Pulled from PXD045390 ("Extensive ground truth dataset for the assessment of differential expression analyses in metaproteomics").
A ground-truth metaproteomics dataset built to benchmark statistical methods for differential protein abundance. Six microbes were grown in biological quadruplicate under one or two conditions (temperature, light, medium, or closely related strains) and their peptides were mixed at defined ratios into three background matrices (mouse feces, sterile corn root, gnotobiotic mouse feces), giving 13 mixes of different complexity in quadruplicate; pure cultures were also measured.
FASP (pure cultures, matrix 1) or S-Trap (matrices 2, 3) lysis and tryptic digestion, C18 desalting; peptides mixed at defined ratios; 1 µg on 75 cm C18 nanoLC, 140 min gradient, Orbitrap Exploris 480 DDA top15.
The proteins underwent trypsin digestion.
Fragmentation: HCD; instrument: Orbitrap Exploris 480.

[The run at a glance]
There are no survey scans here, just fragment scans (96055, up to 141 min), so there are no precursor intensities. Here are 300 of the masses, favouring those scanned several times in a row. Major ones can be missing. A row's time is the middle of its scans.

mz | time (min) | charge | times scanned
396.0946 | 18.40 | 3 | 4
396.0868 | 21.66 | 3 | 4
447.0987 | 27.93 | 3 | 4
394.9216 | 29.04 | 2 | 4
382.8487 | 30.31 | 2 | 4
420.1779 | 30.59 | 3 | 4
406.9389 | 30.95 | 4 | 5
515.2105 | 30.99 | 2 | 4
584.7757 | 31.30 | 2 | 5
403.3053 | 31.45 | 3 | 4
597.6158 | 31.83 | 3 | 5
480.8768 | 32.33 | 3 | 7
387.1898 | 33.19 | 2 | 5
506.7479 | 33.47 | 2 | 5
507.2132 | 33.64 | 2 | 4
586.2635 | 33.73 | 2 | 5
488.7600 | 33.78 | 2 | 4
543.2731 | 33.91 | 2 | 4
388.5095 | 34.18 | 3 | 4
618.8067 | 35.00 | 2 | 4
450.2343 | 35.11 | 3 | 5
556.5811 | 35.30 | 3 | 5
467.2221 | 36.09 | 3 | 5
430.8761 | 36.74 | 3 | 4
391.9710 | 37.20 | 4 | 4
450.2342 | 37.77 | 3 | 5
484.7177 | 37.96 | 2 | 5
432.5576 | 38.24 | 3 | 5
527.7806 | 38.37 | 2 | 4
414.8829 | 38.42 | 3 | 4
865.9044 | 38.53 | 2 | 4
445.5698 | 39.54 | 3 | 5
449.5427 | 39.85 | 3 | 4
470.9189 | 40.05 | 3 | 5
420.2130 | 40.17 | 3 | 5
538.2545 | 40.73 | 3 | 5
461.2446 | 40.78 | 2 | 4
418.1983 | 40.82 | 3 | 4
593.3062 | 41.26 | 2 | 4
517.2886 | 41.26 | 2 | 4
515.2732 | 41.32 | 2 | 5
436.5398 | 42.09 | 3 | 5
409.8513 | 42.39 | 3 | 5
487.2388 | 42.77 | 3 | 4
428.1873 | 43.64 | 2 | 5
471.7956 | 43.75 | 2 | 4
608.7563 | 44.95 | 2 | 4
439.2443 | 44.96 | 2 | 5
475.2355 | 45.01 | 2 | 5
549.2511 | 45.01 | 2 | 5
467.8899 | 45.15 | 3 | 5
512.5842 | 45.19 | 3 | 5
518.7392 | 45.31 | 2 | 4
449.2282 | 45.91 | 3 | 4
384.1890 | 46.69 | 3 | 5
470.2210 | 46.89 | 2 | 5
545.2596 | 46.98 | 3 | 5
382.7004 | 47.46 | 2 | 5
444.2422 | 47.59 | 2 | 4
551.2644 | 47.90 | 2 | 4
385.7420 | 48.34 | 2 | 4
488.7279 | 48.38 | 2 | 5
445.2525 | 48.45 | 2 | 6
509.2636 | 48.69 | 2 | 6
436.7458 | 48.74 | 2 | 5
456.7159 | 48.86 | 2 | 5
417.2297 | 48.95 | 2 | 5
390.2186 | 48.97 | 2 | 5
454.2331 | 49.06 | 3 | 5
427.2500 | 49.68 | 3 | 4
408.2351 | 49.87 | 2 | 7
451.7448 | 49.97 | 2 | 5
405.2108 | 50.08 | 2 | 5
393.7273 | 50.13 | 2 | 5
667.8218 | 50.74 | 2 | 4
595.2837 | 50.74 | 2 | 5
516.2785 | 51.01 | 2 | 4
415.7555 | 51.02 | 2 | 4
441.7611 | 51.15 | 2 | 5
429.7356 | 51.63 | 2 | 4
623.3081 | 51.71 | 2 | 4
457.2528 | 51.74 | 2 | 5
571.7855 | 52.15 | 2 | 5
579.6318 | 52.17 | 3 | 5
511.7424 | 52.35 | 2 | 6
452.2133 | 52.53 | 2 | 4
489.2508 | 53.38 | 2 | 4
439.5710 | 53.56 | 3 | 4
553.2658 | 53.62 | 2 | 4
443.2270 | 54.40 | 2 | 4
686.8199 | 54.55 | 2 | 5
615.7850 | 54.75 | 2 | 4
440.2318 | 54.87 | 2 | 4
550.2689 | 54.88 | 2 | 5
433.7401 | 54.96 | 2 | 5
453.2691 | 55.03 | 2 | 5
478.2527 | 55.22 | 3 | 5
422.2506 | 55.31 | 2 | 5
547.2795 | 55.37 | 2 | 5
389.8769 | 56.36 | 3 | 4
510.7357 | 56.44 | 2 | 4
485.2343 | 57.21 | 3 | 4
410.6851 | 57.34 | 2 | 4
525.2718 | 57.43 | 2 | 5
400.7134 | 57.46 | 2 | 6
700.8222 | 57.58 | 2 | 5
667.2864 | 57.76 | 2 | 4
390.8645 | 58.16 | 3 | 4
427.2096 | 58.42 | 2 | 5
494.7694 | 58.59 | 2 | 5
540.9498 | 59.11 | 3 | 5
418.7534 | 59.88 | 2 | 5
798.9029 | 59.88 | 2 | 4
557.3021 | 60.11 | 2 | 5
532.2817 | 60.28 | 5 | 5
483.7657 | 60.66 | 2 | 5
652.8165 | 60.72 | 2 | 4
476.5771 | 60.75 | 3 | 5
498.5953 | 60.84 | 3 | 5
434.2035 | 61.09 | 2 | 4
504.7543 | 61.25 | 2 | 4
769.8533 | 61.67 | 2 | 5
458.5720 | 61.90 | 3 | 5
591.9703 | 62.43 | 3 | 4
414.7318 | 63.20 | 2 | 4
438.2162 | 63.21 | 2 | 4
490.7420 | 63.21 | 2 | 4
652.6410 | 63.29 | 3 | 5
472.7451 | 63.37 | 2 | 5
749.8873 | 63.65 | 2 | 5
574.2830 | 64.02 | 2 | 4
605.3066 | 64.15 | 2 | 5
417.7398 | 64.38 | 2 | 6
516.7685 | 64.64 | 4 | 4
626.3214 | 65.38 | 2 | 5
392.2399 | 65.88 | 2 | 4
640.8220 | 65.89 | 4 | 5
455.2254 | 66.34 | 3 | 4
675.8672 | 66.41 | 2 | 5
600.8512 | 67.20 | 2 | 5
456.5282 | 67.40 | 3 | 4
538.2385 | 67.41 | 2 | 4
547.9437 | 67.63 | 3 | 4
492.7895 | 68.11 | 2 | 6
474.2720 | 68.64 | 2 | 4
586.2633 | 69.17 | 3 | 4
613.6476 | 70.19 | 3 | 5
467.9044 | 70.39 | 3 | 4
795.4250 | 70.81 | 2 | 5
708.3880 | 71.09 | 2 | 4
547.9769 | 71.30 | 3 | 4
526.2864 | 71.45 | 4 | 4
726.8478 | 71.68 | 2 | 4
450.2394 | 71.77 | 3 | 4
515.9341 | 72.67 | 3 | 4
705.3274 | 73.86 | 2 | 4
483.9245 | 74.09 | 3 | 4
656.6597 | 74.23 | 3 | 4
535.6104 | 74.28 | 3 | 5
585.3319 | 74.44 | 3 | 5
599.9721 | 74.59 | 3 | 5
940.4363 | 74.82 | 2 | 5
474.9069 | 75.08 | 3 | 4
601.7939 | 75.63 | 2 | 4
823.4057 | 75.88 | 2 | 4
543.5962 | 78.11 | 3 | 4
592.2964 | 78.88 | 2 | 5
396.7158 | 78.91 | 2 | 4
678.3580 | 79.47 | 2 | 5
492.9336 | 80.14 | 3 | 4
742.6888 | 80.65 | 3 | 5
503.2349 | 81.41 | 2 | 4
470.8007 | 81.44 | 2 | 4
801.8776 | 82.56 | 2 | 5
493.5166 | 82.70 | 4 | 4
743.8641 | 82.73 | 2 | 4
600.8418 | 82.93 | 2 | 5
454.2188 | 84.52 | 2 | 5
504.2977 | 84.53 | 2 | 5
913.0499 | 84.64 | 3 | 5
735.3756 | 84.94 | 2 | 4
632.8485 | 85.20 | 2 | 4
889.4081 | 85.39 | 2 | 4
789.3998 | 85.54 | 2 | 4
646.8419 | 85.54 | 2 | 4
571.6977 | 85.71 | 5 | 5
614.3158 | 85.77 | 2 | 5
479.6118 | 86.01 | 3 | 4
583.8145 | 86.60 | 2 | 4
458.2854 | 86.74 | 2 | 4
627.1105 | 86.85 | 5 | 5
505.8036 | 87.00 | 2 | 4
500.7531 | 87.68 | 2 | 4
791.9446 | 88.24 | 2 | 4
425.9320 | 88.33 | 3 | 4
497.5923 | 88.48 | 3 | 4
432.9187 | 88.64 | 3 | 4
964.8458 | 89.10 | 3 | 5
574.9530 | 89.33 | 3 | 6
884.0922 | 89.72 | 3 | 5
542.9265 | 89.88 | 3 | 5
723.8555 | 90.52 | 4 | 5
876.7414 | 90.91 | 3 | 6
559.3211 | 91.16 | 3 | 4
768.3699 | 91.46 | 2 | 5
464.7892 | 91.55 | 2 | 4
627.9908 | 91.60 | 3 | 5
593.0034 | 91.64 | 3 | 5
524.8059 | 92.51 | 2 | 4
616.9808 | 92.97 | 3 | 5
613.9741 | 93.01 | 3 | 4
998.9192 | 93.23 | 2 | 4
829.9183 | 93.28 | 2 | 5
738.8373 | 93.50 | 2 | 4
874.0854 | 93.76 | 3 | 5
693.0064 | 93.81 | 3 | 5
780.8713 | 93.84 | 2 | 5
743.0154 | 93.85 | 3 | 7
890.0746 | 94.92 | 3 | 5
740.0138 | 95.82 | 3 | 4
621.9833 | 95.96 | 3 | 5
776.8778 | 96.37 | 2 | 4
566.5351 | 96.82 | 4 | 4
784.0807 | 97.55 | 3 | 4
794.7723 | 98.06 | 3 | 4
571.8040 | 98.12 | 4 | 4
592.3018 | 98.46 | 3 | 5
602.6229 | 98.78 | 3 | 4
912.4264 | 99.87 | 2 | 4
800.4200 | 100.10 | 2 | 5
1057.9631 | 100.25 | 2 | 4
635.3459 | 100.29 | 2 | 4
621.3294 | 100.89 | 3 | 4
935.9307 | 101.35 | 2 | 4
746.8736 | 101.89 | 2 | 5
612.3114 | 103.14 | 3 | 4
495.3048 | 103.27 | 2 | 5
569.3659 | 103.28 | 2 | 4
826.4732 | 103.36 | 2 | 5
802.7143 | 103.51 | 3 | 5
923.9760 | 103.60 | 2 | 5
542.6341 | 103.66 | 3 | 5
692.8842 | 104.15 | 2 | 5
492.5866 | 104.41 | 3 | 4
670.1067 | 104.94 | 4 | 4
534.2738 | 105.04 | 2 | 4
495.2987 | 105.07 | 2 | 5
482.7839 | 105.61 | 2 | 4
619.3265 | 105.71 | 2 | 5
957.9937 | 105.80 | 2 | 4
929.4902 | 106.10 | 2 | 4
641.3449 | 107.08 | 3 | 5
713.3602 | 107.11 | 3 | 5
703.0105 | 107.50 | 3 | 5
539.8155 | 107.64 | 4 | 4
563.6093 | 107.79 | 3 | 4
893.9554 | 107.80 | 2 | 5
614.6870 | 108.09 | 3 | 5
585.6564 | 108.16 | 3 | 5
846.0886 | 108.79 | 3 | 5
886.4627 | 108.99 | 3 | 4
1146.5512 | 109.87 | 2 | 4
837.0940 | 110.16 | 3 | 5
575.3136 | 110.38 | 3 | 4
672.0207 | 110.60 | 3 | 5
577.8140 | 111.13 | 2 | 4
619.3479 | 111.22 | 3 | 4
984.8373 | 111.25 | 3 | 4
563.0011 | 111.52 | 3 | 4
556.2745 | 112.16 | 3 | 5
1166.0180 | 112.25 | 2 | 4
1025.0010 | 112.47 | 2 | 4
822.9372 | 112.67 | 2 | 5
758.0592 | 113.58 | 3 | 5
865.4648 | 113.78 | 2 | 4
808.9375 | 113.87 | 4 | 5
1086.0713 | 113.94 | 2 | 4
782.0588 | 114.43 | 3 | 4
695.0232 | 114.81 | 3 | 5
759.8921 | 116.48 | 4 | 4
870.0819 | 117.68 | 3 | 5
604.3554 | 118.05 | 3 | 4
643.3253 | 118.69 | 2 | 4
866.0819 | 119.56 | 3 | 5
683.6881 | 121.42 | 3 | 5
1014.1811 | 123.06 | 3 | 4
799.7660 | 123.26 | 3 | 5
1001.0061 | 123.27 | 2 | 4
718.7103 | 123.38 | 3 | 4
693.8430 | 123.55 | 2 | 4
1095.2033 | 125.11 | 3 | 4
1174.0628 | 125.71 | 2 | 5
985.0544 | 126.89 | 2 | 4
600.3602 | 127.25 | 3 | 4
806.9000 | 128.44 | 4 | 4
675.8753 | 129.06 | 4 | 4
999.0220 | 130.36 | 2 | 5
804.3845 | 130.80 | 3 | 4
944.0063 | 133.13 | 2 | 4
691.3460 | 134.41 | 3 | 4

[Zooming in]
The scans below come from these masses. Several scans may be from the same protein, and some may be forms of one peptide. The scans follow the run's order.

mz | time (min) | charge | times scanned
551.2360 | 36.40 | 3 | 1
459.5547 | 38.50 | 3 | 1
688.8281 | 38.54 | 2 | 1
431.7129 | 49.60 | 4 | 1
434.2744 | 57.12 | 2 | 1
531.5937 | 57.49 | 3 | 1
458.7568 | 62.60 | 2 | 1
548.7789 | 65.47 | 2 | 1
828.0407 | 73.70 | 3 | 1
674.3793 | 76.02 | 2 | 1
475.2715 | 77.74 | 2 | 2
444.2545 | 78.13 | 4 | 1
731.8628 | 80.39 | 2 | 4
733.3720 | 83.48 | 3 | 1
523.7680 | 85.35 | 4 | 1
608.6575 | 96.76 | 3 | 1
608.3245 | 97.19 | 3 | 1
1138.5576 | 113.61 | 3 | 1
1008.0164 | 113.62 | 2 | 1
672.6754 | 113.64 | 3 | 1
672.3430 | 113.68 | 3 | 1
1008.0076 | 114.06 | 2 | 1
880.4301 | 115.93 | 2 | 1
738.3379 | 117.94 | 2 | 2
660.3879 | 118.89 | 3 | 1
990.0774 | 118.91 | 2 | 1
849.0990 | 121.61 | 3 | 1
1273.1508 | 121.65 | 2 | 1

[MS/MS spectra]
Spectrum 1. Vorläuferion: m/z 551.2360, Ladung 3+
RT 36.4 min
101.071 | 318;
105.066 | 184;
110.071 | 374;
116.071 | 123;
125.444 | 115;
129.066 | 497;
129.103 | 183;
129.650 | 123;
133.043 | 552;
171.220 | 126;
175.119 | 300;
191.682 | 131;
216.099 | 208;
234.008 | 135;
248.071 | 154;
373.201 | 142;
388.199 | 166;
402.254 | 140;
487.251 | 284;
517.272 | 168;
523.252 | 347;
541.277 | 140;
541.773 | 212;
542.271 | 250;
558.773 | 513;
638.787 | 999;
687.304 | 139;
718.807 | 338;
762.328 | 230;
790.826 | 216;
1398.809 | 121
Call: AGSC(cam)C(cam)AGQDIDDARR - 99%
Source protein: tRNA-specific 2-thiouridylase MnmA (mnmA, Q1MC84, Rhizobium johnstonii)
Annotation:
- 175.119: y1
- 402.254: y3
- 373.201: y6²⁺
- 523.252: y9²⁺
- 558.773: y10²⁺
- 638.787: y11²⁺
- 718.807: y12²⁺
- 762.328: y13²⁺
- 790.826: y14²⁺
- 129.066: b2
- 216.099: b3
- 101.071: a2
- 248.071: int. SC(cam)
- 133.043: imm C(cam)

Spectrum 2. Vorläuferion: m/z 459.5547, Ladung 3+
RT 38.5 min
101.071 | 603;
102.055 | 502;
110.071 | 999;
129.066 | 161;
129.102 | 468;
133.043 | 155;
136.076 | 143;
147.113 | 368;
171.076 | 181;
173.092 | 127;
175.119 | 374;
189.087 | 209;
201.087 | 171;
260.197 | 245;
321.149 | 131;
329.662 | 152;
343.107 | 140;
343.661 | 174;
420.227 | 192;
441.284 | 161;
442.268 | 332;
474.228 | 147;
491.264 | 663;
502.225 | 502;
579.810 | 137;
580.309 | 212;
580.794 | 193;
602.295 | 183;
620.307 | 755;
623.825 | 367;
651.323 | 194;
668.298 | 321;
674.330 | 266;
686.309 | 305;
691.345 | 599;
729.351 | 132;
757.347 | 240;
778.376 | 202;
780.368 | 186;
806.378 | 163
Call: SEREPSAEAC(cam)LK - 99%
Source protein: tRNA-specific 2-thiouridylase MnmA (mnmA, Q1MC84, Rhizobium johnstonii)
Annotation:
- 147.113: y1
- 260.197: y2
- 420.227: y3
- 491.264: y4
- 620.307: y5
- 691.345: y6
- 778.376: y7
- 580.794: y10²⁺
- 502.225: b4
- 686.309: b6
- 343.661: b6²⁺
- 757.347: b7
- 129.102: y1-H2O
- 602.295: y5-H2O
- 668.298: b6-H2O
- 189.087: a2
- 474.228: a4
- 729.351: a7
- 173.092: int. AE-CO
- 201.087: int. AE
- 102.055: imm E
- 133.043: imm C(cam)

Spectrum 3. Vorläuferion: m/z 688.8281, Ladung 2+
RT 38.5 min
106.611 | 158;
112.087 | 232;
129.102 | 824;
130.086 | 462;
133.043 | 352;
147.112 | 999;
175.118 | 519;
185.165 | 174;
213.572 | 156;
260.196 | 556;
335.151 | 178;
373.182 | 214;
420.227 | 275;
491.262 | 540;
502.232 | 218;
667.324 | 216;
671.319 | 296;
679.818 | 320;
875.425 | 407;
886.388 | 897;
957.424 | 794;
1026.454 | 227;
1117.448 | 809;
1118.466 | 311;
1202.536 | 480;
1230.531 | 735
Same neutral mass as scan 2, in a different charge state and at about the same time. Recurring here: scan 2's b4, y1, y2, y3 and y4.
Call: SEREPSAEAC(cam)LK - 99%
Source protein: tRNA-specific 2-thiouridylase MnmA (mnmA, Q1MC84, Rhizobium johnstonii)
Annotation:
- 147.112: y1
- 260.196: y2
- 420.227: y3
- 491.262: y4
- 875.425: y8
- 373.182: b3
- 502.232: b4
- 886.388: b8
- 957.424: b9
- 1117.448: b10
- 1230.531: b11
- 129.102: y1-H2O
- 130.086: y1-NH3
- 1202.536: a11
- 679.818: precursor-H2O²⁺
- 112.087: imm R-NH3
- 133.043: imm C(cam)

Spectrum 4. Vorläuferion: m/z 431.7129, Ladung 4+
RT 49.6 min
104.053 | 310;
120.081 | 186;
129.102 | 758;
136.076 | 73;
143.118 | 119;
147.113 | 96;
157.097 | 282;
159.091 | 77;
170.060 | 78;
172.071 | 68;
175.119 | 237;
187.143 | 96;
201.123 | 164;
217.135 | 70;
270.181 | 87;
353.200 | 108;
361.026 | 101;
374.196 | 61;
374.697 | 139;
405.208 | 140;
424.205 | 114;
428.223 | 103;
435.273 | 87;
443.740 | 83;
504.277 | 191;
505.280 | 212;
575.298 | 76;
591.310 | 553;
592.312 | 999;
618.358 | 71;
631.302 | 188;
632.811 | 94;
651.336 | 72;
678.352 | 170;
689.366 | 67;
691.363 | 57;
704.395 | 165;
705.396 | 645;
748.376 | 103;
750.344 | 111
Call: MNTLDFDKKPEETR - 90%
Source protein: a variant or close relative of tRNA-specific 2-thiouridylase MnmA (mnmA, Q1MC84, Rhizobium johnstonii)
Annotation:
- 175.119: y1
- 405.208: y3
- 631.302: y5
- 575.298: y9²⁺
- 632.811: y10²⁺
- 104.053: imm M
- 120.081: imm F
Likely co-fragmented peptide: GVISVTER, charge 2, m/z 430.75; its peaks: b2 157.097, b3 270.181, y4 504.277, y5 591.310, y6 704.395

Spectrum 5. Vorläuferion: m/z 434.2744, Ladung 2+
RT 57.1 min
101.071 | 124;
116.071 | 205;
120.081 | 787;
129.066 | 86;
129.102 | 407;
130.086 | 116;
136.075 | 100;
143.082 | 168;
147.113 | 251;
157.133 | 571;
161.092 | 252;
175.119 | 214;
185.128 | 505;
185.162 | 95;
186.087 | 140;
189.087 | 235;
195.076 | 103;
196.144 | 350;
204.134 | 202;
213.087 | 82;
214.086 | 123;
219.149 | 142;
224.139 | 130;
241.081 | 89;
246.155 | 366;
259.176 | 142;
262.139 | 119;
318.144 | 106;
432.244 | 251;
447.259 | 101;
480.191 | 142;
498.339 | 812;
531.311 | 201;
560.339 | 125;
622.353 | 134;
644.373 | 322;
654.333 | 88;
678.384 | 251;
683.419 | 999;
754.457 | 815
Call: IAGQPLLR - 95%
Source protein: Threonylcarbamoyl-AMP synthase (RL0960, Q1MKP7, Rhizobium johnstonii)
Annotation:
- 175.119: y1
- 498.339: y4
- 683.419: y6
- 754.457: y7
- 185.128: b2
- 224.139: b3-H2O
- 157.133: a2
- 101.071: imm Q

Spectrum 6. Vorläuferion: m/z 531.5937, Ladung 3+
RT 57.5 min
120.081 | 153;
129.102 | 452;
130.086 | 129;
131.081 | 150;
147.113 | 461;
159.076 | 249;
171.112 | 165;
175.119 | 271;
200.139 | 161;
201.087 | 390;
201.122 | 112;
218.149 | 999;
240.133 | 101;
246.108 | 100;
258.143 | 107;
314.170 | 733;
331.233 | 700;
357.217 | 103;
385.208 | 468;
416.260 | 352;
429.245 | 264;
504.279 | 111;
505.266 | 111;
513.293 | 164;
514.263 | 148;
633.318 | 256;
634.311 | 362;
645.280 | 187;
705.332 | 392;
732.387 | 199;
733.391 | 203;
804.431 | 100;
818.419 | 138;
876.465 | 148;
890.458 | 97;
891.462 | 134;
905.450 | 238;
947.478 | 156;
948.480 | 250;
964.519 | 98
Call: KADSQDIC(cam)FVPQGK - 75%
Source protein: tRNA-specific 2-thiouridylase MnmA (mnmA, Q1MC84, Rhizobium johnstonii), if the peptide is right
Annotation:
- 147.113: y1
- 429.245: y4
- 200.139: b2
- 645.280: b6
- 129.102: y1-H2O
- 130.086: y1-NH3
- 120.081: imm F
Likely co-fragmented peptide: LGSAVESLER, charge 2, m/z 530.79; its peaks: b2 171.112, y1 175.119, b3 258.143, y4 504.279, y5 633.318, y6 732.387, y8 890.458, y9 947.478

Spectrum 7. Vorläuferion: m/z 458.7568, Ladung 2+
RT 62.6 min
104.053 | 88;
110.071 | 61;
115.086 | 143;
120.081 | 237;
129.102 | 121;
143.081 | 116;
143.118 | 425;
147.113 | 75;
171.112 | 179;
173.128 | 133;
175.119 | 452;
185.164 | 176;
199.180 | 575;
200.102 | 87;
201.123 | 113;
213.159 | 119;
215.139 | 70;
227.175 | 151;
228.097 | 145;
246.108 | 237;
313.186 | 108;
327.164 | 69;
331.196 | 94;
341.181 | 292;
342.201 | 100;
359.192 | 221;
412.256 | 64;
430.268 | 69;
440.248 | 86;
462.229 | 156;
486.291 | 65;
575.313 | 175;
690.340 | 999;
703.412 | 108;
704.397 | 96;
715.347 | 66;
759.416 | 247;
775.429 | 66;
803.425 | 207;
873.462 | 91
Call: IIDITADR - 90%
Source protein: Threonylcarbamoyl-AMP synthase (RL0960, Q1MKP7, Rhizobium johnstonii)
Annotation:
- 175.119: y1
- 462.229: y4
- 575.313: y5
- 690.340: y6
- 803.425: y7
- 227.175: b2
- 342.201: b3
- 199.180: a2

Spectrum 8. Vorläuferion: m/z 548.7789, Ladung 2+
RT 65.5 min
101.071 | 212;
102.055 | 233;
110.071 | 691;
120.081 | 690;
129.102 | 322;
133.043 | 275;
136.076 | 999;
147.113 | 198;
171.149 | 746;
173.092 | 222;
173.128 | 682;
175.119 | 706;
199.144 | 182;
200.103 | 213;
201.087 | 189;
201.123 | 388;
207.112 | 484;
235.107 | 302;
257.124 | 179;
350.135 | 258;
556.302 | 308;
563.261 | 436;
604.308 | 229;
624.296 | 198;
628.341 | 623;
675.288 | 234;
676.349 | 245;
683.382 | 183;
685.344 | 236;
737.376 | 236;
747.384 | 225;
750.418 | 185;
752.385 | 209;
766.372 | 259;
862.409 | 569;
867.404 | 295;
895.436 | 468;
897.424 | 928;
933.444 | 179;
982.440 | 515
Call: VVC(cam)INDTFK via the M+1 peak - 80%
Source protein: CAP-Gly domain protein (RL2929, Q1MF55, Rhizobium johnstonii), if the peptide is right
Annotation:
- 147.113: y1
- 624.296: y5
- 737.376: y6
- 897.424: y7
- 199.144: b2
- 129.102: y1-H2O
- 171.149: a2
- 120.081: imm F
- 133.043: imm C(cam)

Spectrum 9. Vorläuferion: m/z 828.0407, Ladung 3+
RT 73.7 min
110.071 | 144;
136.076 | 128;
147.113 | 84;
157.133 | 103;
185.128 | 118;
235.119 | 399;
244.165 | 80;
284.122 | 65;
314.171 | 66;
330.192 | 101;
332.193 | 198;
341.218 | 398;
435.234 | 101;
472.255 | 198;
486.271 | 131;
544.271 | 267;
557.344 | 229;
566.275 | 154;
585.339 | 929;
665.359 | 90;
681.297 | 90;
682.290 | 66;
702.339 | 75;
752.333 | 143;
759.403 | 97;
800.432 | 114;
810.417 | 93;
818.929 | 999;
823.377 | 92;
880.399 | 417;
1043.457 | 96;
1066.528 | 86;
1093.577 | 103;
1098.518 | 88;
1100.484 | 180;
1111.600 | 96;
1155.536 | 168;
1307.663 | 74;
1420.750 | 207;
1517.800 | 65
Call: LAEINRGNDDGPEGYGAADMPYR via the M+1 peak - 99%
Source protein: CAP-Gly domain protein (RL2929, Q1MF55, Rhizobium johnstonii)
Annotation:
- 435.234: y3
- 566.275: y4
- 681.297: y5
- 752.333: y6
- 823.377: y7
- 880.399: y8
- 1043.457: y9
- 1100.484: y10
- 185.128: b2
- 314.171: b3
- 1098.518: b10
- 1155.536: b11
- 157.133: a2
- 284.122: int. GPE
- 136.076: imm Y

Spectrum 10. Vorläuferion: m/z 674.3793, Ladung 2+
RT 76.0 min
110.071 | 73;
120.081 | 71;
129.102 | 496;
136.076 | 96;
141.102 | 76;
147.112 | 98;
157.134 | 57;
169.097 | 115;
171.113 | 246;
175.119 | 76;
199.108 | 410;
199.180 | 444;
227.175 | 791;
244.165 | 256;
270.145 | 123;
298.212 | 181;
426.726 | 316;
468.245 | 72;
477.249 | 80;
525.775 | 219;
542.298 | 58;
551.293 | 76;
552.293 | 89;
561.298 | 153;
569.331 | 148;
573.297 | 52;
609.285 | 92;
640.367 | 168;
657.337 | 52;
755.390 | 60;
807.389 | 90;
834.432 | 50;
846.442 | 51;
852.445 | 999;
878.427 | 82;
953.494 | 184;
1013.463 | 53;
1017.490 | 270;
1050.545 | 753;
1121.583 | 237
Call: LLAPTPDAPVEPK - 99%
Source protein: CAP-Gly domain protein (RL2929, Q1MF55, Rhizobium johnstonii)
Annotation:
- 147.112: y1
- 244.165: y2
- 569.331: y5
- 640.367: y6
- 755.390: y7
- 852.445: y8
- 426.726: y8²⁺
- 953.494: y9
- 477.249: y9²⁺
- 1050.545: y10
- 525.775: y10²⁺
- 1121.583: y11
- 561.298: y11²⁺
- 227.175: b2
- 298.212: b3
- 129.102: y1-H2O
- 834.432: y8-H2O
- 468.245: y9-H2O²⁺
- 199.180: a2
- 141.102: int. AP-CO
- 169.097: int. AP
- 171.113: int. PT-CO
- 199.108: int. PT
- 270.145: int. APT
- 609.285: int. PDAPVE

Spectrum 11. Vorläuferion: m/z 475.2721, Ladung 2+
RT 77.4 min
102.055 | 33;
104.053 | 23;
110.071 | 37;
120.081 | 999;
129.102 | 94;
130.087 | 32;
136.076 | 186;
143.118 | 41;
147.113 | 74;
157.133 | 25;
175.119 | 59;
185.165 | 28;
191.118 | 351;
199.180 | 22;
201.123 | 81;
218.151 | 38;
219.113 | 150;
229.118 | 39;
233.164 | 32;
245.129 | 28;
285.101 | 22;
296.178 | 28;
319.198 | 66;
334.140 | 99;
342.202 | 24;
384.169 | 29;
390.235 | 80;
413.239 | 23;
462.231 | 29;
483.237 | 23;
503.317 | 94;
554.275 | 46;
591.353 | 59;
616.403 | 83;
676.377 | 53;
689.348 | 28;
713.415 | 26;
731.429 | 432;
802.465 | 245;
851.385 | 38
Call: FADLLATAK - 99%
Source protein: tRNA-specific 2-thiouridylase MnmA (mnmA, Q1MC84, Rhizobium johnstonii)
Annotation:
- 147.113: y1
- 218.151: y2
- 319.198: y3
- 390.235: y4
- 503.317: y5
- 616.403: y6
- 731.429: y7
- 802.465: y8
- 219.113: b2
- 334.140: b3
- 129.102: y1-H2O
- 130.087: y1-NH3
- 201.123: y2-NH3
- 713.415: y7-H2O
- 191.118: a2
- 229.118: int. DL
- 342.202: int. DLL
- 413.239: int. ADLL
- 120.081: imm F

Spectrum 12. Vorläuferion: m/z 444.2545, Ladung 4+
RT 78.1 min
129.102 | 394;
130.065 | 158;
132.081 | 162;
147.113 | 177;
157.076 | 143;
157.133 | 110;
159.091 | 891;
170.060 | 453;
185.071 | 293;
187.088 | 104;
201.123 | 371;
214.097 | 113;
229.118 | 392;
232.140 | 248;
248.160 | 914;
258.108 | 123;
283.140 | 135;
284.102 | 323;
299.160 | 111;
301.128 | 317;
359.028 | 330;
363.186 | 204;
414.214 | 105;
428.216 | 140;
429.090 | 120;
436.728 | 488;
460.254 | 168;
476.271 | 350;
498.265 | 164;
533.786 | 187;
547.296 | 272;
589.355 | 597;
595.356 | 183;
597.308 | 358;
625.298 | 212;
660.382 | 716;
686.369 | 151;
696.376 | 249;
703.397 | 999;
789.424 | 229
Call: LKPNAALAGEIVHLDGR - 90%
Source protein: tRNA-specific 2-thiouridylase MnmA (mnmA, Q1MC84, Rhizobium johnstonii)
Annotation:
- 232.140: y2
- 460.254: y4
- 597.308: y5
- 299.160: y5²⁺
- 696.376: y6
- 498.265: y9²⁺
- 533.786: y10²⁺
- 595.356: b6
- 589.355: b12²⁺
Likely co-fragmented peptide: WNILDTK, charge 2, m/z 445.24; its peaks: y1 147.113, y2 248.160, b2 301.128, y3 363.186, b3 414.214, y4 476.271, y6 703.397

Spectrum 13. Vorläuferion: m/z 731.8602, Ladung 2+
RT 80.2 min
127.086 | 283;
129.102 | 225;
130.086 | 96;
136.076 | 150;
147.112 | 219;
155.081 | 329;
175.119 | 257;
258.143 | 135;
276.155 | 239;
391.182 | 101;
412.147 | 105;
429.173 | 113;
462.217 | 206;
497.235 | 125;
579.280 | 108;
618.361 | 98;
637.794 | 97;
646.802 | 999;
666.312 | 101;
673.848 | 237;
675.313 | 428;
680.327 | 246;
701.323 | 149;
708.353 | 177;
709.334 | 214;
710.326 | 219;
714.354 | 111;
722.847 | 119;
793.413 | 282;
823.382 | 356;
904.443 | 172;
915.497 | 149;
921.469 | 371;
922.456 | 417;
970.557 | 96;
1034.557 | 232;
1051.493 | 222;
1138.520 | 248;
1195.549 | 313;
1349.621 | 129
Call: IGPGSEVDFVADEK - 99%
Source protein: SpoVT-AbrB domain-containing protein (RL3987, Q1MC55, Rhizobium johnstonii)
Annotation:
- 147.112: y1
- 276.155: y2
- 391.182: y3
- 462.217: y4
- 708.353: y6
- 823.382: y7
- 922.456: y8
- 1051.493: y9
- 1138.520: y10
- 1195.549: y11
- 646.802: y12²⁺
- 1349.621: y13
- 675.313: y13²⁺
- 129.102: y1-H2O
- 130.086: y1-NH3
- 258.143: y2-H2O
- 904.443: y8-H2O
- 637.794: y12-H2O²⁺
- 666.312: y13-H2O²⁺
- 722.847: precursor-H2O²⁺
- 127.086: int. GP-CO
- 155.081: int. GP
Likely co-fragmented peptide: GAGNEIQLTDGM(ox)LK, charge 2, m/z 731.86; its peaks: b5 429.173, y5 579.280, y6 680.327, y7 793.413, y8 921.469, y9 1034.557

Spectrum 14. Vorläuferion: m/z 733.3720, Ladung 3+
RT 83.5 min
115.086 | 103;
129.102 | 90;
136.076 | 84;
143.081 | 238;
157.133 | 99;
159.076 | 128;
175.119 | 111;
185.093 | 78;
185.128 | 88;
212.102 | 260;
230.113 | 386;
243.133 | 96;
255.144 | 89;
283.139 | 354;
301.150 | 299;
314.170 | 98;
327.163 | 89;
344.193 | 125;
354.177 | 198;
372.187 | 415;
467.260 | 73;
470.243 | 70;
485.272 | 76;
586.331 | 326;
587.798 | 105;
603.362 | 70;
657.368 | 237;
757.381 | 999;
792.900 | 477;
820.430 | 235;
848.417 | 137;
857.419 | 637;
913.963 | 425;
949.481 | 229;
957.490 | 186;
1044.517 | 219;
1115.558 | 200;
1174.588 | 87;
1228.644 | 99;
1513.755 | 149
Call: AASAAIEAPGMLASHYAPGASVR - 99%
Source protein: Threonylcarbamoyl-AMP synthase (RL0960, Q1MKP7, Rhizobium johnstonii)
Annotation:
- 175.119: y1
- 586.331: y6
- 657.368: y7
- 820.430: y8
- 957.490: y9
- 1044.517: y10
- 1115.558: y11
- 1228.644: y12
- 1513.755: y15
- 757.381: y15²⁺
- 792.900: y16²⁺
- 857.419: y17²⁺
- 913.963: y18²⁺
- 949.481: y19²⁺
- 143.081: b2
- 230.113: b3
- 301.150: b4
- 372.187: b5
- 485.272: b6
- 344.193: y3-NH3
- 470.243: y9-H2O²⁺
- 848.417: y17-H2O²⁺
- 212.102: b3-H2O
- 283.139: b4-H2O
- 354.177: b5-H2O
- 467.260: b6-H2O
- 115.086: a2
- 157.133: int. AI-CO
- 159.076: int. AS
- 185.128: int. AI
- 243.133: int. IE
- 314.170: int. AIE
- 136.076: imm Y

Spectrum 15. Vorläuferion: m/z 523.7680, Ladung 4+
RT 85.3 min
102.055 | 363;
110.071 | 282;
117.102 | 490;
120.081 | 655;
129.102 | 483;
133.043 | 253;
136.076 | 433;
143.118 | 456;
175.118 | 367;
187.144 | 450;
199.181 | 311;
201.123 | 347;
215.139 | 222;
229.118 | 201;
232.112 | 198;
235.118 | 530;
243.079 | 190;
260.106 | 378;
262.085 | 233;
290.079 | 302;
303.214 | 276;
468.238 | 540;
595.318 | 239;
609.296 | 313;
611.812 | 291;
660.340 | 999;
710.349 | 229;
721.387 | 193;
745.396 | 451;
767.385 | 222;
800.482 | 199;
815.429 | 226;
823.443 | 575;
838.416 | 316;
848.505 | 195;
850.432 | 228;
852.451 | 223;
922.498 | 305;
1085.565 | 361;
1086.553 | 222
Call: VC(cam)ETLGIPHYVLDYEKR - 99%
Source protein: tRNA-specific 2-thiouridylase MnmA (mnmA, Q1MC84, Rhizobium johnstonii)
Annotation:
- 175.118: y1
- 303.214: y2
- 595.318: y4
- 710.349: y5
- 823.443: y6
- 922.498: y7
- 1085.565: y8
- 611.812: y9²⁺
- 660.340: y10²⁺
- 745.396: y12²⁺
- 852.451: y14²⁺
- 260.106: b2
- 232.112: a2
- 187.144: int. TL-CO
- 201.123: int. LD-CO
- 215.139: int. TL
- 229.118: int. LD
- 235.118: int. PH
- 262.085: int. C(cam)E-CO
- 290.079: int. C(cam)E
- 102.055: imm E
- 110.071: imm H
- 133.043: imm C(cam)
- 136.076: imm Y

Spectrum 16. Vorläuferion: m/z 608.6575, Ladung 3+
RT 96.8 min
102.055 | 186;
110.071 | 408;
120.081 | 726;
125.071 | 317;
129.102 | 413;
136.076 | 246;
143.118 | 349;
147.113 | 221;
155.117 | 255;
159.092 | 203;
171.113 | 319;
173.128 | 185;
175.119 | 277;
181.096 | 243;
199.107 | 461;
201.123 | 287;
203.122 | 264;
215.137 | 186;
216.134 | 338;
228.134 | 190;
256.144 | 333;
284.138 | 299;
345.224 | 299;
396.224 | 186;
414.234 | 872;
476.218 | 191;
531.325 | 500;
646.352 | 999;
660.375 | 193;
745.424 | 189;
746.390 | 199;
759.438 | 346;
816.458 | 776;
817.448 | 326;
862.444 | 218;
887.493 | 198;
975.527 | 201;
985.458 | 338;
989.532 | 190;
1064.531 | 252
Call: ESPIHSLATAGLDSVGIR via the M+1 peak - 90%
Source protein: Threonylcarbamoyl-AMP synthase (RL0960, Q1MKP7, Rhizobium johnstonii)
Annotation:
- 175.119: y1
- 345.224: y3
- 531.325: y5
- 646.352: y6
- 759.438: y7
- 816.458: y8
- 887.493: y9
- 1064.531: b11
- 746.390: b7-H2O
- 102.055: a1
- 110.071: imm H

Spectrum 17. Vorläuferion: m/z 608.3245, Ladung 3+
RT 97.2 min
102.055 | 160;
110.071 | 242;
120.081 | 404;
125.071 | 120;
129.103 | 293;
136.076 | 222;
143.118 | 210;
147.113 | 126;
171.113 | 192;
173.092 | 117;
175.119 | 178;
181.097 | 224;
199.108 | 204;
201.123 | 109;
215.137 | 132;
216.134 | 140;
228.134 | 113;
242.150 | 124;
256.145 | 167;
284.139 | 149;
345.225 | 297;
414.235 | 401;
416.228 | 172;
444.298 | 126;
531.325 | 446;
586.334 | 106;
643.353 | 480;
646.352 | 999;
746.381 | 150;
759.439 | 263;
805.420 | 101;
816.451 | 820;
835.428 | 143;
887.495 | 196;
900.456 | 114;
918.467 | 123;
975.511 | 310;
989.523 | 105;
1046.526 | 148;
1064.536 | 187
Call: ESPIHSLATAGLDSVGIR - 99%
Source protein: Threonylcarbamoyl-AMP synthase (RL0960, Q1MKP7, Rhizobium johnstonii)
Annotation:
- 175.119: y1
- 345.225: y3
- 444.298: y4
- 531.325: y5
- 646.352: y6
- 759.439: y7
- 816.451: y8
- 887.495: y9
- 835.428: b8
- 1064.536: b11
- 746.381: b7-H2O
- 918.467: b9-H2O
- 1046.526: b11-H2O
- 102.055: a1
- 143.118: int. GL-CO
- 171.113: int. GL
- 173.092: int. AT
- 201.123: int. SL
- 242.150: int. AGL
- 110.071: imm H

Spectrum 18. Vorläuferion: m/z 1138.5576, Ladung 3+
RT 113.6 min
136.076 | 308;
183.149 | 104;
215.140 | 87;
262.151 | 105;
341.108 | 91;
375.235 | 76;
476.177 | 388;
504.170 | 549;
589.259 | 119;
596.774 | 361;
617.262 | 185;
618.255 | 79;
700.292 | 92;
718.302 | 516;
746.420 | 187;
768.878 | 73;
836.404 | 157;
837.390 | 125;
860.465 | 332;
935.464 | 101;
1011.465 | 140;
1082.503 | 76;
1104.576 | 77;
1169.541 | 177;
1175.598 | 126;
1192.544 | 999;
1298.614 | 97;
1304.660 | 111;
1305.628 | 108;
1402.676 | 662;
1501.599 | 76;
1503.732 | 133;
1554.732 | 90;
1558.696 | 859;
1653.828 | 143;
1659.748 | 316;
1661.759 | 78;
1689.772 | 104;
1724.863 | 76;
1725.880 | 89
Call: FRETVINPFAESYVAGETPIPC(cam)VSC(cam)NQTVK - 90%
Source protein: tRNA-specific 2-thiouridylase MnmA (mnmA, Q1MC84, Rhizobium johnstonii)
Annotation:
- 836.404: y7
- 935.464: y8
- 1192.544: y10
- 596.774: y10²⁺
- 1305.628: y11
- 1402.676: y12
- 1503.732: y13
- 1689.772: y15
- 746.420: b6
- 860.465: b7
- 1104.576: b9
- 1175.598: b10
- 1304.660: b11
- 1554.732: b13
- 1653.828: b14
- 1724.863: b15
- 768.878: b13-H2O²⁺
- 136.076: imm Y
- 1725.880: b15 isotope

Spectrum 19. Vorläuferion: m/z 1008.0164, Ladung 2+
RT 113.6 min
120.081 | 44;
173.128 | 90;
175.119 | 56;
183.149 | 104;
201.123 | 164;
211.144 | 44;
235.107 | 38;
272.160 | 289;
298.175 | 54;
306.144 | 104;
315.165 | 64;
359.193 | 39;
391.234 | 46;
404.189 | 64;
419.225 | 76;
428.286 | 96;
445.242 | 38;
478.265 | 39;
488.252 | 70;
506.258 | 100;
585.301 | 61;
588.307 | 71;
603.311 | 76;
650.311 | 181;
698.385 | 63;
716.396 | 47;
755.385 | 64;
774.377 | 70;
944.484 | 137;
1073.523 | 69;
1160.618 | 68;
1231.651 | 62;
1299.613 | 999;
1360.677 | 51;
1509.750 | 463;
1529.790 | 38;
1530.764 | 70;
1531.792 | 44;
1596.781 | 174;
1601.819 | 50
Call: SIAFSPIPEEGLGEAINDR - 90%
Source protein: Threonylcarbamoyl-AMP synthase (RL0960, Q1MKP7, Rhizobium johnstonii)
Annotation:
- 175.119: y1
- 404.189: y3
- 588.307: y5
- 774.377: y7
- 944.484: y9
- 1073.523: y10
- 1299.613: y12
- 650.311: y12²⁺
- 1509.750: y14
- 755.385: y14²⁺
- 1596.781: y15
- 201.123: b2
- 272.160: b3
- 419.225: b4
- 506.258: b5
- 603.311: b6
- 716.396: b7
- 488.252: b5-H2O
- 585.301: b6-H2O
- 698.385: b7-H2O
- 173.128: a2
- 391.234: a4
- 478.265: a5
- 183.149: int. PI-CO
- 211.144: int. PI
- 235.107: int. FS
- 298.175: int. SPI
- 306.144: int. AFS
- 445.242: int. FSPI
- 120.081: imm F

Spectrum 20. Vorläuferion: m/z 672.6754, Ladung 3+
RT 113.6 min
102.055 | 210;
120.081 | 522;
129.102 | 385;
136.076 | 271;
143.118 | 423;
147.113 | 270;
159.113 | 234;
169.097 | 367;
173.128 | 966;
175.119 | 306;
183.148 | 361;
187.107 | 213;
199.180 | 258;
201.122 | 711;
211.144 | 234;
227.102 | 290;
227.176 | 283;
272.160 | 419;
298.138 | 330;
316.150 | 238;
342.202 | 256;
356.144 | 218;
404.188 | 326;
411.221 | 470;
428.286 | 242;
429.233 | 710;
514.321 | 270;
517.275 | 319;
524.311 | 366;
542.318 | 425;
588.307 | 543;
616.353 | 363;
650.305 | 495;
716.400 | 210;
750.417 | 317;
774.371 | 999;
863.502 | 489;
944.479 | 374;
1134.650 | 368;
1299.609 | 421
Call: SIAFSPIPEEGLGEAINDR via the M+1 peak - 99%
Source protein: Threonylcarbamoyl-AMP synthase (RL0960, Q1MKP7, Rhizobium johnstonii)
Annotation:
- 175.119: y1
- 404.188: y3
- 517.275: y4
- 588.307: y5
- 774.371: y7
- 944.479: y9
- 1299.609: y12
- 650.305: y12²⁺
- 201.122: b2
- 272.160: b3
- 716.400: b7
- 173.128: a2
- 183.148: int. PI-CO
- 211.144: int. PI
- 227.102: int. PE
- 356.144: int. PEE
- 102.055: imm E
- 120.081: imm F

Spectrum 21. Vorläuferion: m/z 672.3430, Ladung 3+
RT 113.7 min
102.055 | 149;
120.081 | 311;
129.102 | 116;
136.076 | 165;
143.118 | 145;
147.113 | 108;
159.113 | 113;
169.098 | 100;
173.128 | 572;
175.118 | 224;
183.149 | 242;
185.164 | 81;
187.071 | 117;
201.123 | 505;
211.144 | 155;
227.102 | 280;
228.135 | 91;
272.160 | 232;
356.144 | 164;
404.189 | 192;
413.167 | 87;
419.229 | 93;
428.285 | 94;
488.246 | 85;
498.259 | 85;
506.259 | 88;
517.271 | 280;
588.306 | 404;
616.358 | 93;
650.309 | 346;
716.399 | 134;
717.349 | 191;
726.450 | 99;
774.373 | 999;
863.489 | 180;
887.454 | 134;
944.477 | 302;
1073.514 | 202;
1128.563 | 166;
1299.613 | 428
The same neutral mass as scan 19, at another charge and at about the same time. Shared peaks include scan 19's y1, y3, y5, y7, y9, y10, y12 and y12²⁺.
Call: SIAFSPIPEEGLGEAINDR - 99%
Source protein: Threonylcarbamoyl-AMP synthase (RL0960, Q1MKP7, Rhizobium johnstonii)
Annotation:
- 175.118: y1
- 404.189: y3
- 517.271: y4
- 588.306: y5
- 717.349: y6
- 774.373: y7
- 887.454: y8
- 944.477: y9
- 1073.514: y10
- 1299.613: y12
- 650.309: y12²⁺
- 201.123: b2
- 272.160: b3
- 419.229: b4
- 506.259: b5
- 716.399: b7
- 1128.563: b11
- 488.246: b5-H2O
- 173.128: a2
- 183.149: int. PI-CO
- 187.071: int. EG
- 211.144: int. PI
- 227.102: int. PE
- 228.135: int. IN
- 356.144: int. PEE
- 413.167: int. PEEG
- 102.055: imm E
- 120.081: imm F

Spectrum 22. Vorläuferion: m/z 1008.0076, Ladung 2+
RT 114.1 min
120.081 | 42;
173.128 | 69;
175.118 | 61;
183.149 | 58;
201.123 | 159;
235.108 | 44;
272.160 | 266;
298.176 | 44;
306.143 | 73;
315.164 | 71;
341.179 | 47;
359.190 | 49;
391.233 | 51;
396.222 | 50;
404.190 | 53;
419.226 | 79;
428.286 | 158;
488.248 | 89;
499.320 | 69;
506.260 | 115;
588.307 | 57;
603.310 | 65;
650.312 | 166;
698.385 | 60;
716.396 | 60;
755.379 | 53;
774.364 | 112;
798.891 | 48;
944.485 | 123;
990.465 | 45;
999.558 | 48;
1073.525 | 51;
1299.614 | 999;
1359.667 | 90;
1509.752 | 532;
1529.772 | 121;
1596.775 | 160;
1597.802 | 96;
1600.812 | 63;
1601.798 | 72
The same neutral mass as scan 21, in a different charge state and at about the same time. Shared peaks include scan 21's y1, y3, y5, y7, y9, y10, y12 and y12²⁺.
Call: SIAFSPIPEEGLGEAINDR - 99%
Source protein: Threonylcarbamoyl-AMP synthase (RL0960, Q1MKP7, Rhizobium johnstonii)
Annotation:
- 175.118: y1
- 404.190: y3
- 588.307: y5
- 774.364: y7
- 944.485: y9
- 1073.525: y10
- 1299.614: y12
- 650.312: y12²⁺
- 1509.752: y14
- 755.379: y14²⁺
- 1596.775: y15
- 798.891: y15²⁺
- 201.123: b2
- 272.160: b3
- 419.226: b4
- 506.260: b5
- 603.310: b6
- 716.396: b7
- 488.248: b5-H2O
- 698.385: b7-H2O
- 173.128: a2
- 391.233: a4
- 235.108: int. FS
- 298.176: int. SPI
- 306.143: int. AFS
- 120.081: imm F

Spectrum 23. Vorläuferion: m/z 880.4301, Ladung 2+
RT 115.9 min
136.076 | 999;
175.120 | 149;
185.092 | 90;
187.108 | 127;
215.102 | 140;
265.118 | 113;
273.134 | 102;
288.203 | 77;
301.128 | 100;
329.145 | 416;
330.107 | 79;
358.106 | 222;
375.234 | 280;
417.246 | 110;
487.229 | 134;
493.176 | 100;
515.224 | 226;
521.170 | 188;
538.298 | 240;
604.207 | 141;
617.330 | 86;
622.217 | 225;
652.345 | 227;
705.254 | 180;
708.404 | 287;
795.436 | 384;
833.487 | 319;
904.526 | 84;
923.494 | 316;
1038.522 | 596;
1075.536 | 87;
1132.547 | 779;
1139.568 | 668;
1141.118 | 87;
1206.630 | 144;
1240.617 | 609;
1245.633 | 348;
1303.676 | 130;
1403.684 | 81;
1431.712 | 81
Call: DVNWLGDETLAEAAAGK - 90%
Source protein: tRNA-specific 2-thiouridylase MnmA (mnmA, Q1MC84, Rhizobium johnstonii)
Annotation:
- 417.246: y5
- 617.330: y7
- 1075.536: y11
- 1132.547: y12
- 1245.633: y13
- 1431.712: y14
- 215.102: b2
- 329.145: b3
- 515.224: b4
- 187.108: a2
- 487.229: a4

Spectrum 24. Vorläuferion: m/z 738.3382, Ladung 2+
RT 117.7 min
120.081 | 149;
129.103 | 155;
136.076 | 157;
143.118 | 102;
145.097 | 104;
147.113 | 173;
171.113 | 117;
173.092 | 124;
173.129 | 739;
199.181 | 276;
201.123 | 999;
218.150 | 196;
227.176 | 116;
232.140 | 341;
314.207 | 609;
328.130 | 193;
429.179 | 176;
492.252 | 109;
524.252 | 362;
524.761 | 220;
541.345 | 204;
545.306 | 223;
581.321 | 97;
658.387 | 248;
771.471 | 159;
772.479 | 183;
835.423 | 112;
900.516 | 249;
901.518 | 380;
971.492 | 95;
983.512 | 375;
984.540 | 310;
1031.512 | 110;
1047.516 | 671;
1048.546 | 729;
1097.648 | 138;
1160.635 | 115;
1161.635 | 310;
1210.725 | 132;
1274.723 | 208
Call: no peptide assigned
A peptide near this m/z would explain some peaks: TVLIM(ox)ELINNVAK, charge 2, m/z 737.42; its peaks: y1 147.113, b2 201.123, y2 218.150, b3 314.207, y5 545.306, y6 658.387, y7 771.471, y8 900.516, y10 1160.635

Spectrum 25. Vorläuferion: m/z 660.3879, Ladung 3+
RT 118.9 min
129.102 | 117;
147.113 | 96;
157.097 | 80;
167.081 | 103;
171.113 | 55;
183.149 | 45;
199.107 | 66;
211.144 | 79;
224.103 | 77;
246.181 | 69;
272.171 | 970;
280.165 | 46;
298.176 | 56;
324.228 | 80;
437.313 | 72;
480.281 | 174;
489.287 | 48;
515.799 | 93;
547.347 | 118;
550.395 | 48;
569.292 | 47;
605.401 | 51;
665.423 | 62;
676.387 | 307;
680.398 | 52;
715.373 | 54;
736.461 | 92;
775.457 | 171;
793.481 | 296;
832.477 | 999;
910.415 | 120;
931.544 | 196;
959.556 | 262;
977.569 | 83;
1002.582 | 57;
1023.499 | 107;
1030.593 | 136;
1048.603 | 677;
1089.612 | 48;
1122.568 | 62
Call: IPLILDAGPSAVGVESTIVK - 98%
Source protein: Threonylcarbamoyl-AMP synthase (RL0960, Q1MKP7, Rhizobium johnstonii)
Annotation:
- 147.113: y1
- 246.181: y2
- 547.347: y5
- 676.387: y6
- 775.457: y7
- 832.477: y8
- 931.544: y9
- 1002.582: y10
- 1089.612: y11
- 715.373: y15²⁺
- 211.144: b2
- 324.228: b3
- 437.313: b4
- 550.395: b5
- 665.423: b6
- 736.461: b7
- 793.481: b8
- 977.569: b10
- 1048.603: b11
- 129.102: y1-H2O
- 959.556: b10-H2O
- 1030.593: b11-H2O
- 183.149: a2
- 157.097: int. VG
- 171.113: int. AV

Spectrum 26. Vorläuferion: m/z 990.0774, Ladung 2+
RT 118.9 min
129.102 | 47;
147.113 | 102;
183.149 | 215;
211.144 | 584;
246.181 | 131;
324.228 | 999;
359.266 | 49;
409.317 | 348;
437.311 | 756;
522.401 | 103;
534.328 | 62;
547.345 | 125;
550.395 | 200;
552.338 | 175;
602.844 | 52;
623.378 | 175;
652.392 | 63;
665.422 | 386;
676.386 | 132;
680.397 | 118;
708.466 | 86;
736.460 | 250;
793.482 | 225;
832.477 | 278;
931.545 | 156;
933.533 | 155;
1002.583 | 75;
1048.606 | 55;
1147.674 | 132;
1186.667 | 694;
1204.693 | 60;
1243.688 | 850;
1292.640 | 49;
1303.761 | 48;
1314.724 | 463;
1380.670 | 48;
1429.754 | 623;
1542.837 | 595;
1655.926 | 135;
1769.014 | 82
Same neutral mass as scan 25, at another charge and at about the same time. The peaks in common include scan 25's b11, y1, y2, y5, y6, y8, y9 and y10.
Call: IPLILDAGPSAVGVESTIVK - 99%
Source protein: Threonylcarbamoyl-AMP synthase (RL0960, Q1MKP7, Rhizobium johnstonii)
Annotation:
- 147.113: y1
- 246.181: y2
- 359.266: y3
- 547.345: y5
- 676.386: y6
- 832.477: y8
- 931.545: y9
- 1002.583: y10
- 1186.667: y12
- 1243.688: y13
- 1314.724: y14
- 1429.754: y15
- 1542.837: y16
- 1655.926: y17
- 1769.014: y18
- 933.533: y19²⁺
- 211.144: b2
- 324.228: b3
- 437.311: b4
- 550.395: b5
- 665.422: b6
- 736.460: b7
- 793.482: b8
- 1048.606: b11
- 1147.674: b12
- 1204.693: b13
- 1303.761: b14
- 129.102: y1-H2O
- 183.149: a2
- 409.317: a4
- 522.401: a5
- 708.466: a7
- 552.338: int. PLILD
- 623.378: int. PLILDA

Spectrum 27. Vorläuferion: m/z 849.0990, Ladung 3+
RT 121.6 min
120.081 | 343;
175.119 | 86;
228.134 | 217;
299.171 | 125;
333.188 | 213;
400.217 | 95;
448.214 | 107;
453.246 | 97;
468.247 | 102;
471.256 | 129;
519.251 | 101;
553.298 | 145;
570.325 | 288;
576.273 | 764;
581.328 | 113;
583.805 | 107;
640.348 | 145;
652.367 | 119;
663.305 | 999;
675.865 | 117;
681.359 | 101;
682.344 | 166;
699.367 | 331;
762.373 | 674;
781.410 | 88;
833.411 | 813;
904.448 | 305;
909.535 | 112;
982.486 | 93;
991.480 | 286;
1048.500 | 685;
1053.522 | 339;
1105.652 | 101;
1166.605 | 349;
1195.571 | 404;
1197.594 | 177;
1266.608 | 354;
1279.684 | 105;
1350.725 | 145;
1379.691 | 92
Call: LNATAVEPGEALIAFGSAAVSGADSAR - 99%
Source protein: Threonylcarbamoyl-AMP synthase (RL0960, Q1MKP7, Rhizobium johnstonii)
Annotation:
- 175.119: y1
- 333.188: y3
- 448.214: y4
- 519.251: y5
- 576.273: y6
- 663.305: y7
- 762.373: y8
- 833.411: y9
- 904.448: y10
- 991.480: y11
- 1048.500: y12
- 1195.571: y13
- 1266.608: y14
- 1379.691: y15
- 228.134: b2
- 299.171: b3
- 400.217: b4
- 471.256: b5
- 570.325: b6
- 699.367: b7
- 982.486: b10
- 1053.522: b11
- 1166.605: b12
- 1279.684: b13
- 1350.725: b14
- 453.246: b5-H2O
- 553.298: b6-NH3
- 681.359: b7-H2O
- 682.344: b7-NH3
- 468.247: int. PGEAL
- 581.328: int. PGEALI
- 120.081: imm F

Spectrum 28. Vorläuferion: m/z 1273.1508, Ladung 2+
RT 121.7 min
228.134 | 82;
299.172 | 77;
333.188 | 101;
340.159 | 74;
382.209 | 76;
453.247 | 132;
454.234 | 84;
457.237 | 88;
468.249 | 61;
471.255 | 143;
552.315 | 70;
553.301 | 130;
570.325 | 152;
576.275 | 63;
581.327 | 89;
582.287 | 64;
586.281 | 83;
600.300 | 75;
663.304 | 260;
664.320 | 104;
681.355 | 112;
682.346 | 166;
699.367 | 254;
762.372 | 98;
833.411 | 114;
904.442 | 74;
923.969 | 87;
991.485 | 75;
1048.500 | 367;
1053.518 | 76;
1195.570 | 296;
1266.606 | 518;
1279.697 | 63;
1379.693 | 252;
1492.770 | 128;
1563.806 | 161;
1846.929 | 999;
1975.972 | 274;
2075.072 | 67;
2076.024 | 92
Same neutral mass as scan 27, in a different charge state and at about the same time. Shared peaks include that scan's y8, y9, y10, y11, y12, y13, y14 and y15.
Call: LNATAVEPGEALIAFGSAAVSGADSAR - 99%
Source protein: Threonylcarbamoyl-AMP synthase (RL0960, Q1MKP7, Rhizobium johnstonii)
Annotation:
- 333.188: y3
- 576.275: y6
- 663.304: y7
- 762.372: y8
- 833.411: y9
- 904.442: y10
- 991.485: y11
- 1048.500: y12
- 1195.570: y13
- 1266.606: y14
- 1379.693: y15
- 1492.770: y16
- 1563.806: y17
- 1846.929: y20
- 923.969: y20²⁺
- 1975.972: y21
- 228.134: b2
- 299.172: b3
- 471.255: b5
- 570.325: b6
- 699.367: b7
- 1053.518: b11
- 1279.697: b13
- 382.209: b4-H2O
- 453.247: b5-H2O
- 454.234: b5-NH3
- 552.315: b6-H2O
- 553.301: b6-NH3
- 681.355: b7-H2O
- 682.346: b7-NH3
- 581.327: int. PGEALI

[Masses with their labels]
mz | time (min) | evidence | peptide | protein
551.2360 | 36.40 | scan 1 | AGSC(cam)C(cam)AGQDIDDARR | mnmA
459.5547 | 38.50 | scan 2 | SEREPSAEAC(cam)LK | mnmA
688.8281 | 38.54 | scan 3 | SEREPSAEAC(cam)LK | mnmA
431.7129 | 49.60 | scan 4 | MNTLDFDKKPEETR | a variant or close relative of mnmA
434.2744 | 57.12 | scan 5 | IAGQPLLR | Threonylcarbamoyl-AMP synthase (Q1MKP7)
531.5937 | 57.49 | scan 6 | KADSQDIC(cam)FVPQGK (uncertain) | mnmA, if the peptide is right
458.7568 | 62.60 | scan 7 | IIDITADR | Threonylcarbamoyl-AMP synthase (Q1MKP7)
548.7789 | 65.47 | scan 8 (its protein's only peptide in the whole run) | VVC(cam)INDTFK via the M+1 peak (uncertain) | CAP-Gly domain protein (Q1MF55), if the peptide is right (rests on one peptide)
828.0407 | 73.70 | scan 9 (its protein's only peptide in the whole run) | LAEINRGNDDGPEGYGAADMPYR via the M+1 peak | CAP-Gly domain protein (Q1MF55) (rests on one peptide)
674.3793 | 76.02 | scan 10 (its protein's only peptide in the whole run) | LLAPTPDAPVEPK | CAP-Gly domain protein (Q1MF55) (rests on one peptide)
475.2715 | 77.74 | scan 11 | FADLLATAK | mnmA
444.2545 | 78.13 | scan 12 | LKPNAALAGEIVHLDGR | mnmA
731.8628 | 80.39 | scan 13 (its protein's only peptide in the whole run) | IGPGSEVDFVADEK | SpoVT-AbrB domain-containing protein (Q1MC55) (rests on one peptide)
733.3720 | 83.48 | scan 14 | AASAAIEAPGMLASHYAPGASVR | Threonylcarbamoyl-AMP synthase (Q1MKP7)
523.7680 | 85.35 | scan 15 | VC(cam)ETLGIPHYVLDYEKR | mnmA
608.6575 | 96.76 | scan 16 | ESPIHSLATAGLDSVGIR via the M+1 peak | Threonylcarbamoyl-AMP synthase (Q1MKP7)
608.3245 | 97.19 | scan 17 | ESPIHSLATAGLDSVGIR | Threonylcarbamoyl-AMP synthase (Q1MKP7)
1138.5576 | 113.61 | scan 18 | FRETVINPFAESYVAGETPIPC(cam)VSC(cam)NQTVK | mnmA
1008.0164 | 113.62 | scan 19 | SIAFSPIPEEGLGEAINDR | Threonylcarbamoyl-AMP synthase (Q1MKP7)
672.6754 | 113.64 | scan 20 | SIAFSPIPEEGLGEAINDR via the M+1 peak | Threonylcarbamoyl-AMP synthase (Q1MKP7)
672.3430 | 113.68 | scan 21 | SIAFSPIPEEGLGEAINDR | Threonylcarbamoyl-AMP synthase (Q1MKP7)
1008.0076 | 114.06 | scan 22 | SIAFSPIPEEGLGEAINDR | Threonylcarbamoyl-AMP synthase (Q1MKP7)
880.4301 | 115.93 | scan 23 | DVNWLGDETLAEAAAGK | mnmA
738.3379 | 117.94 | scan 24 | unknown | -
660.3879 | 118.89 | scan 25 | IPLILDAGPSAVGVESTIVK | Threonylcarbamoyl-AMP synthase (Q1MKP7)
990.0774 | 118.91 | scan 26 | IPLILDAGPSAVGVESTIVK | Threonylcarbamoyl-AMP synthase (Q1MKP7)
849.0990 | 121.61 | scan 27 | LNATAVEPGEALIAFGSAAVSGADSAR | Threonylcarbamoyl-AMP synthase (Q1MKP7)
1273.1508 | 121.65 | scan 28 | LNATAVEPGEALIAFGSAAVSGADSAR | Threonylcarbamoyl-AMP synthase (Q1MKP7)

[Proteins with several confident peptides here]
- Scans 1, 2, 3, 4, 11, 12, 15, 18 and 23: 8 peptides of tRNA-specific 2-thiouridylase MnmA (mnmA, Q1MC84, Rhizobium johnstonii) or of its close relatives. Scan 6 may belong here too.
- Scans 5, 7, 14, 16, 17, 19, 20, 21, 22, 25, 26, 27 and 28: 7 peptides of Threonylcarbamoyl-AMP synthase (RL0960, Q1MKP7, Rhizobium johnstonii). These scans cover residues 4-11, 104-121, 165-184, 206-213, 216-265 and 297-315 of its 324 residues.
- Scans 9 and 10: 2 peptides of CAP-Gly domain protein (RL2929, Q1MF55, Rhizobium johnstonii). These scans cover residues 89-111 and 129-141 of its 150 residues. Scan 8 may belong here too.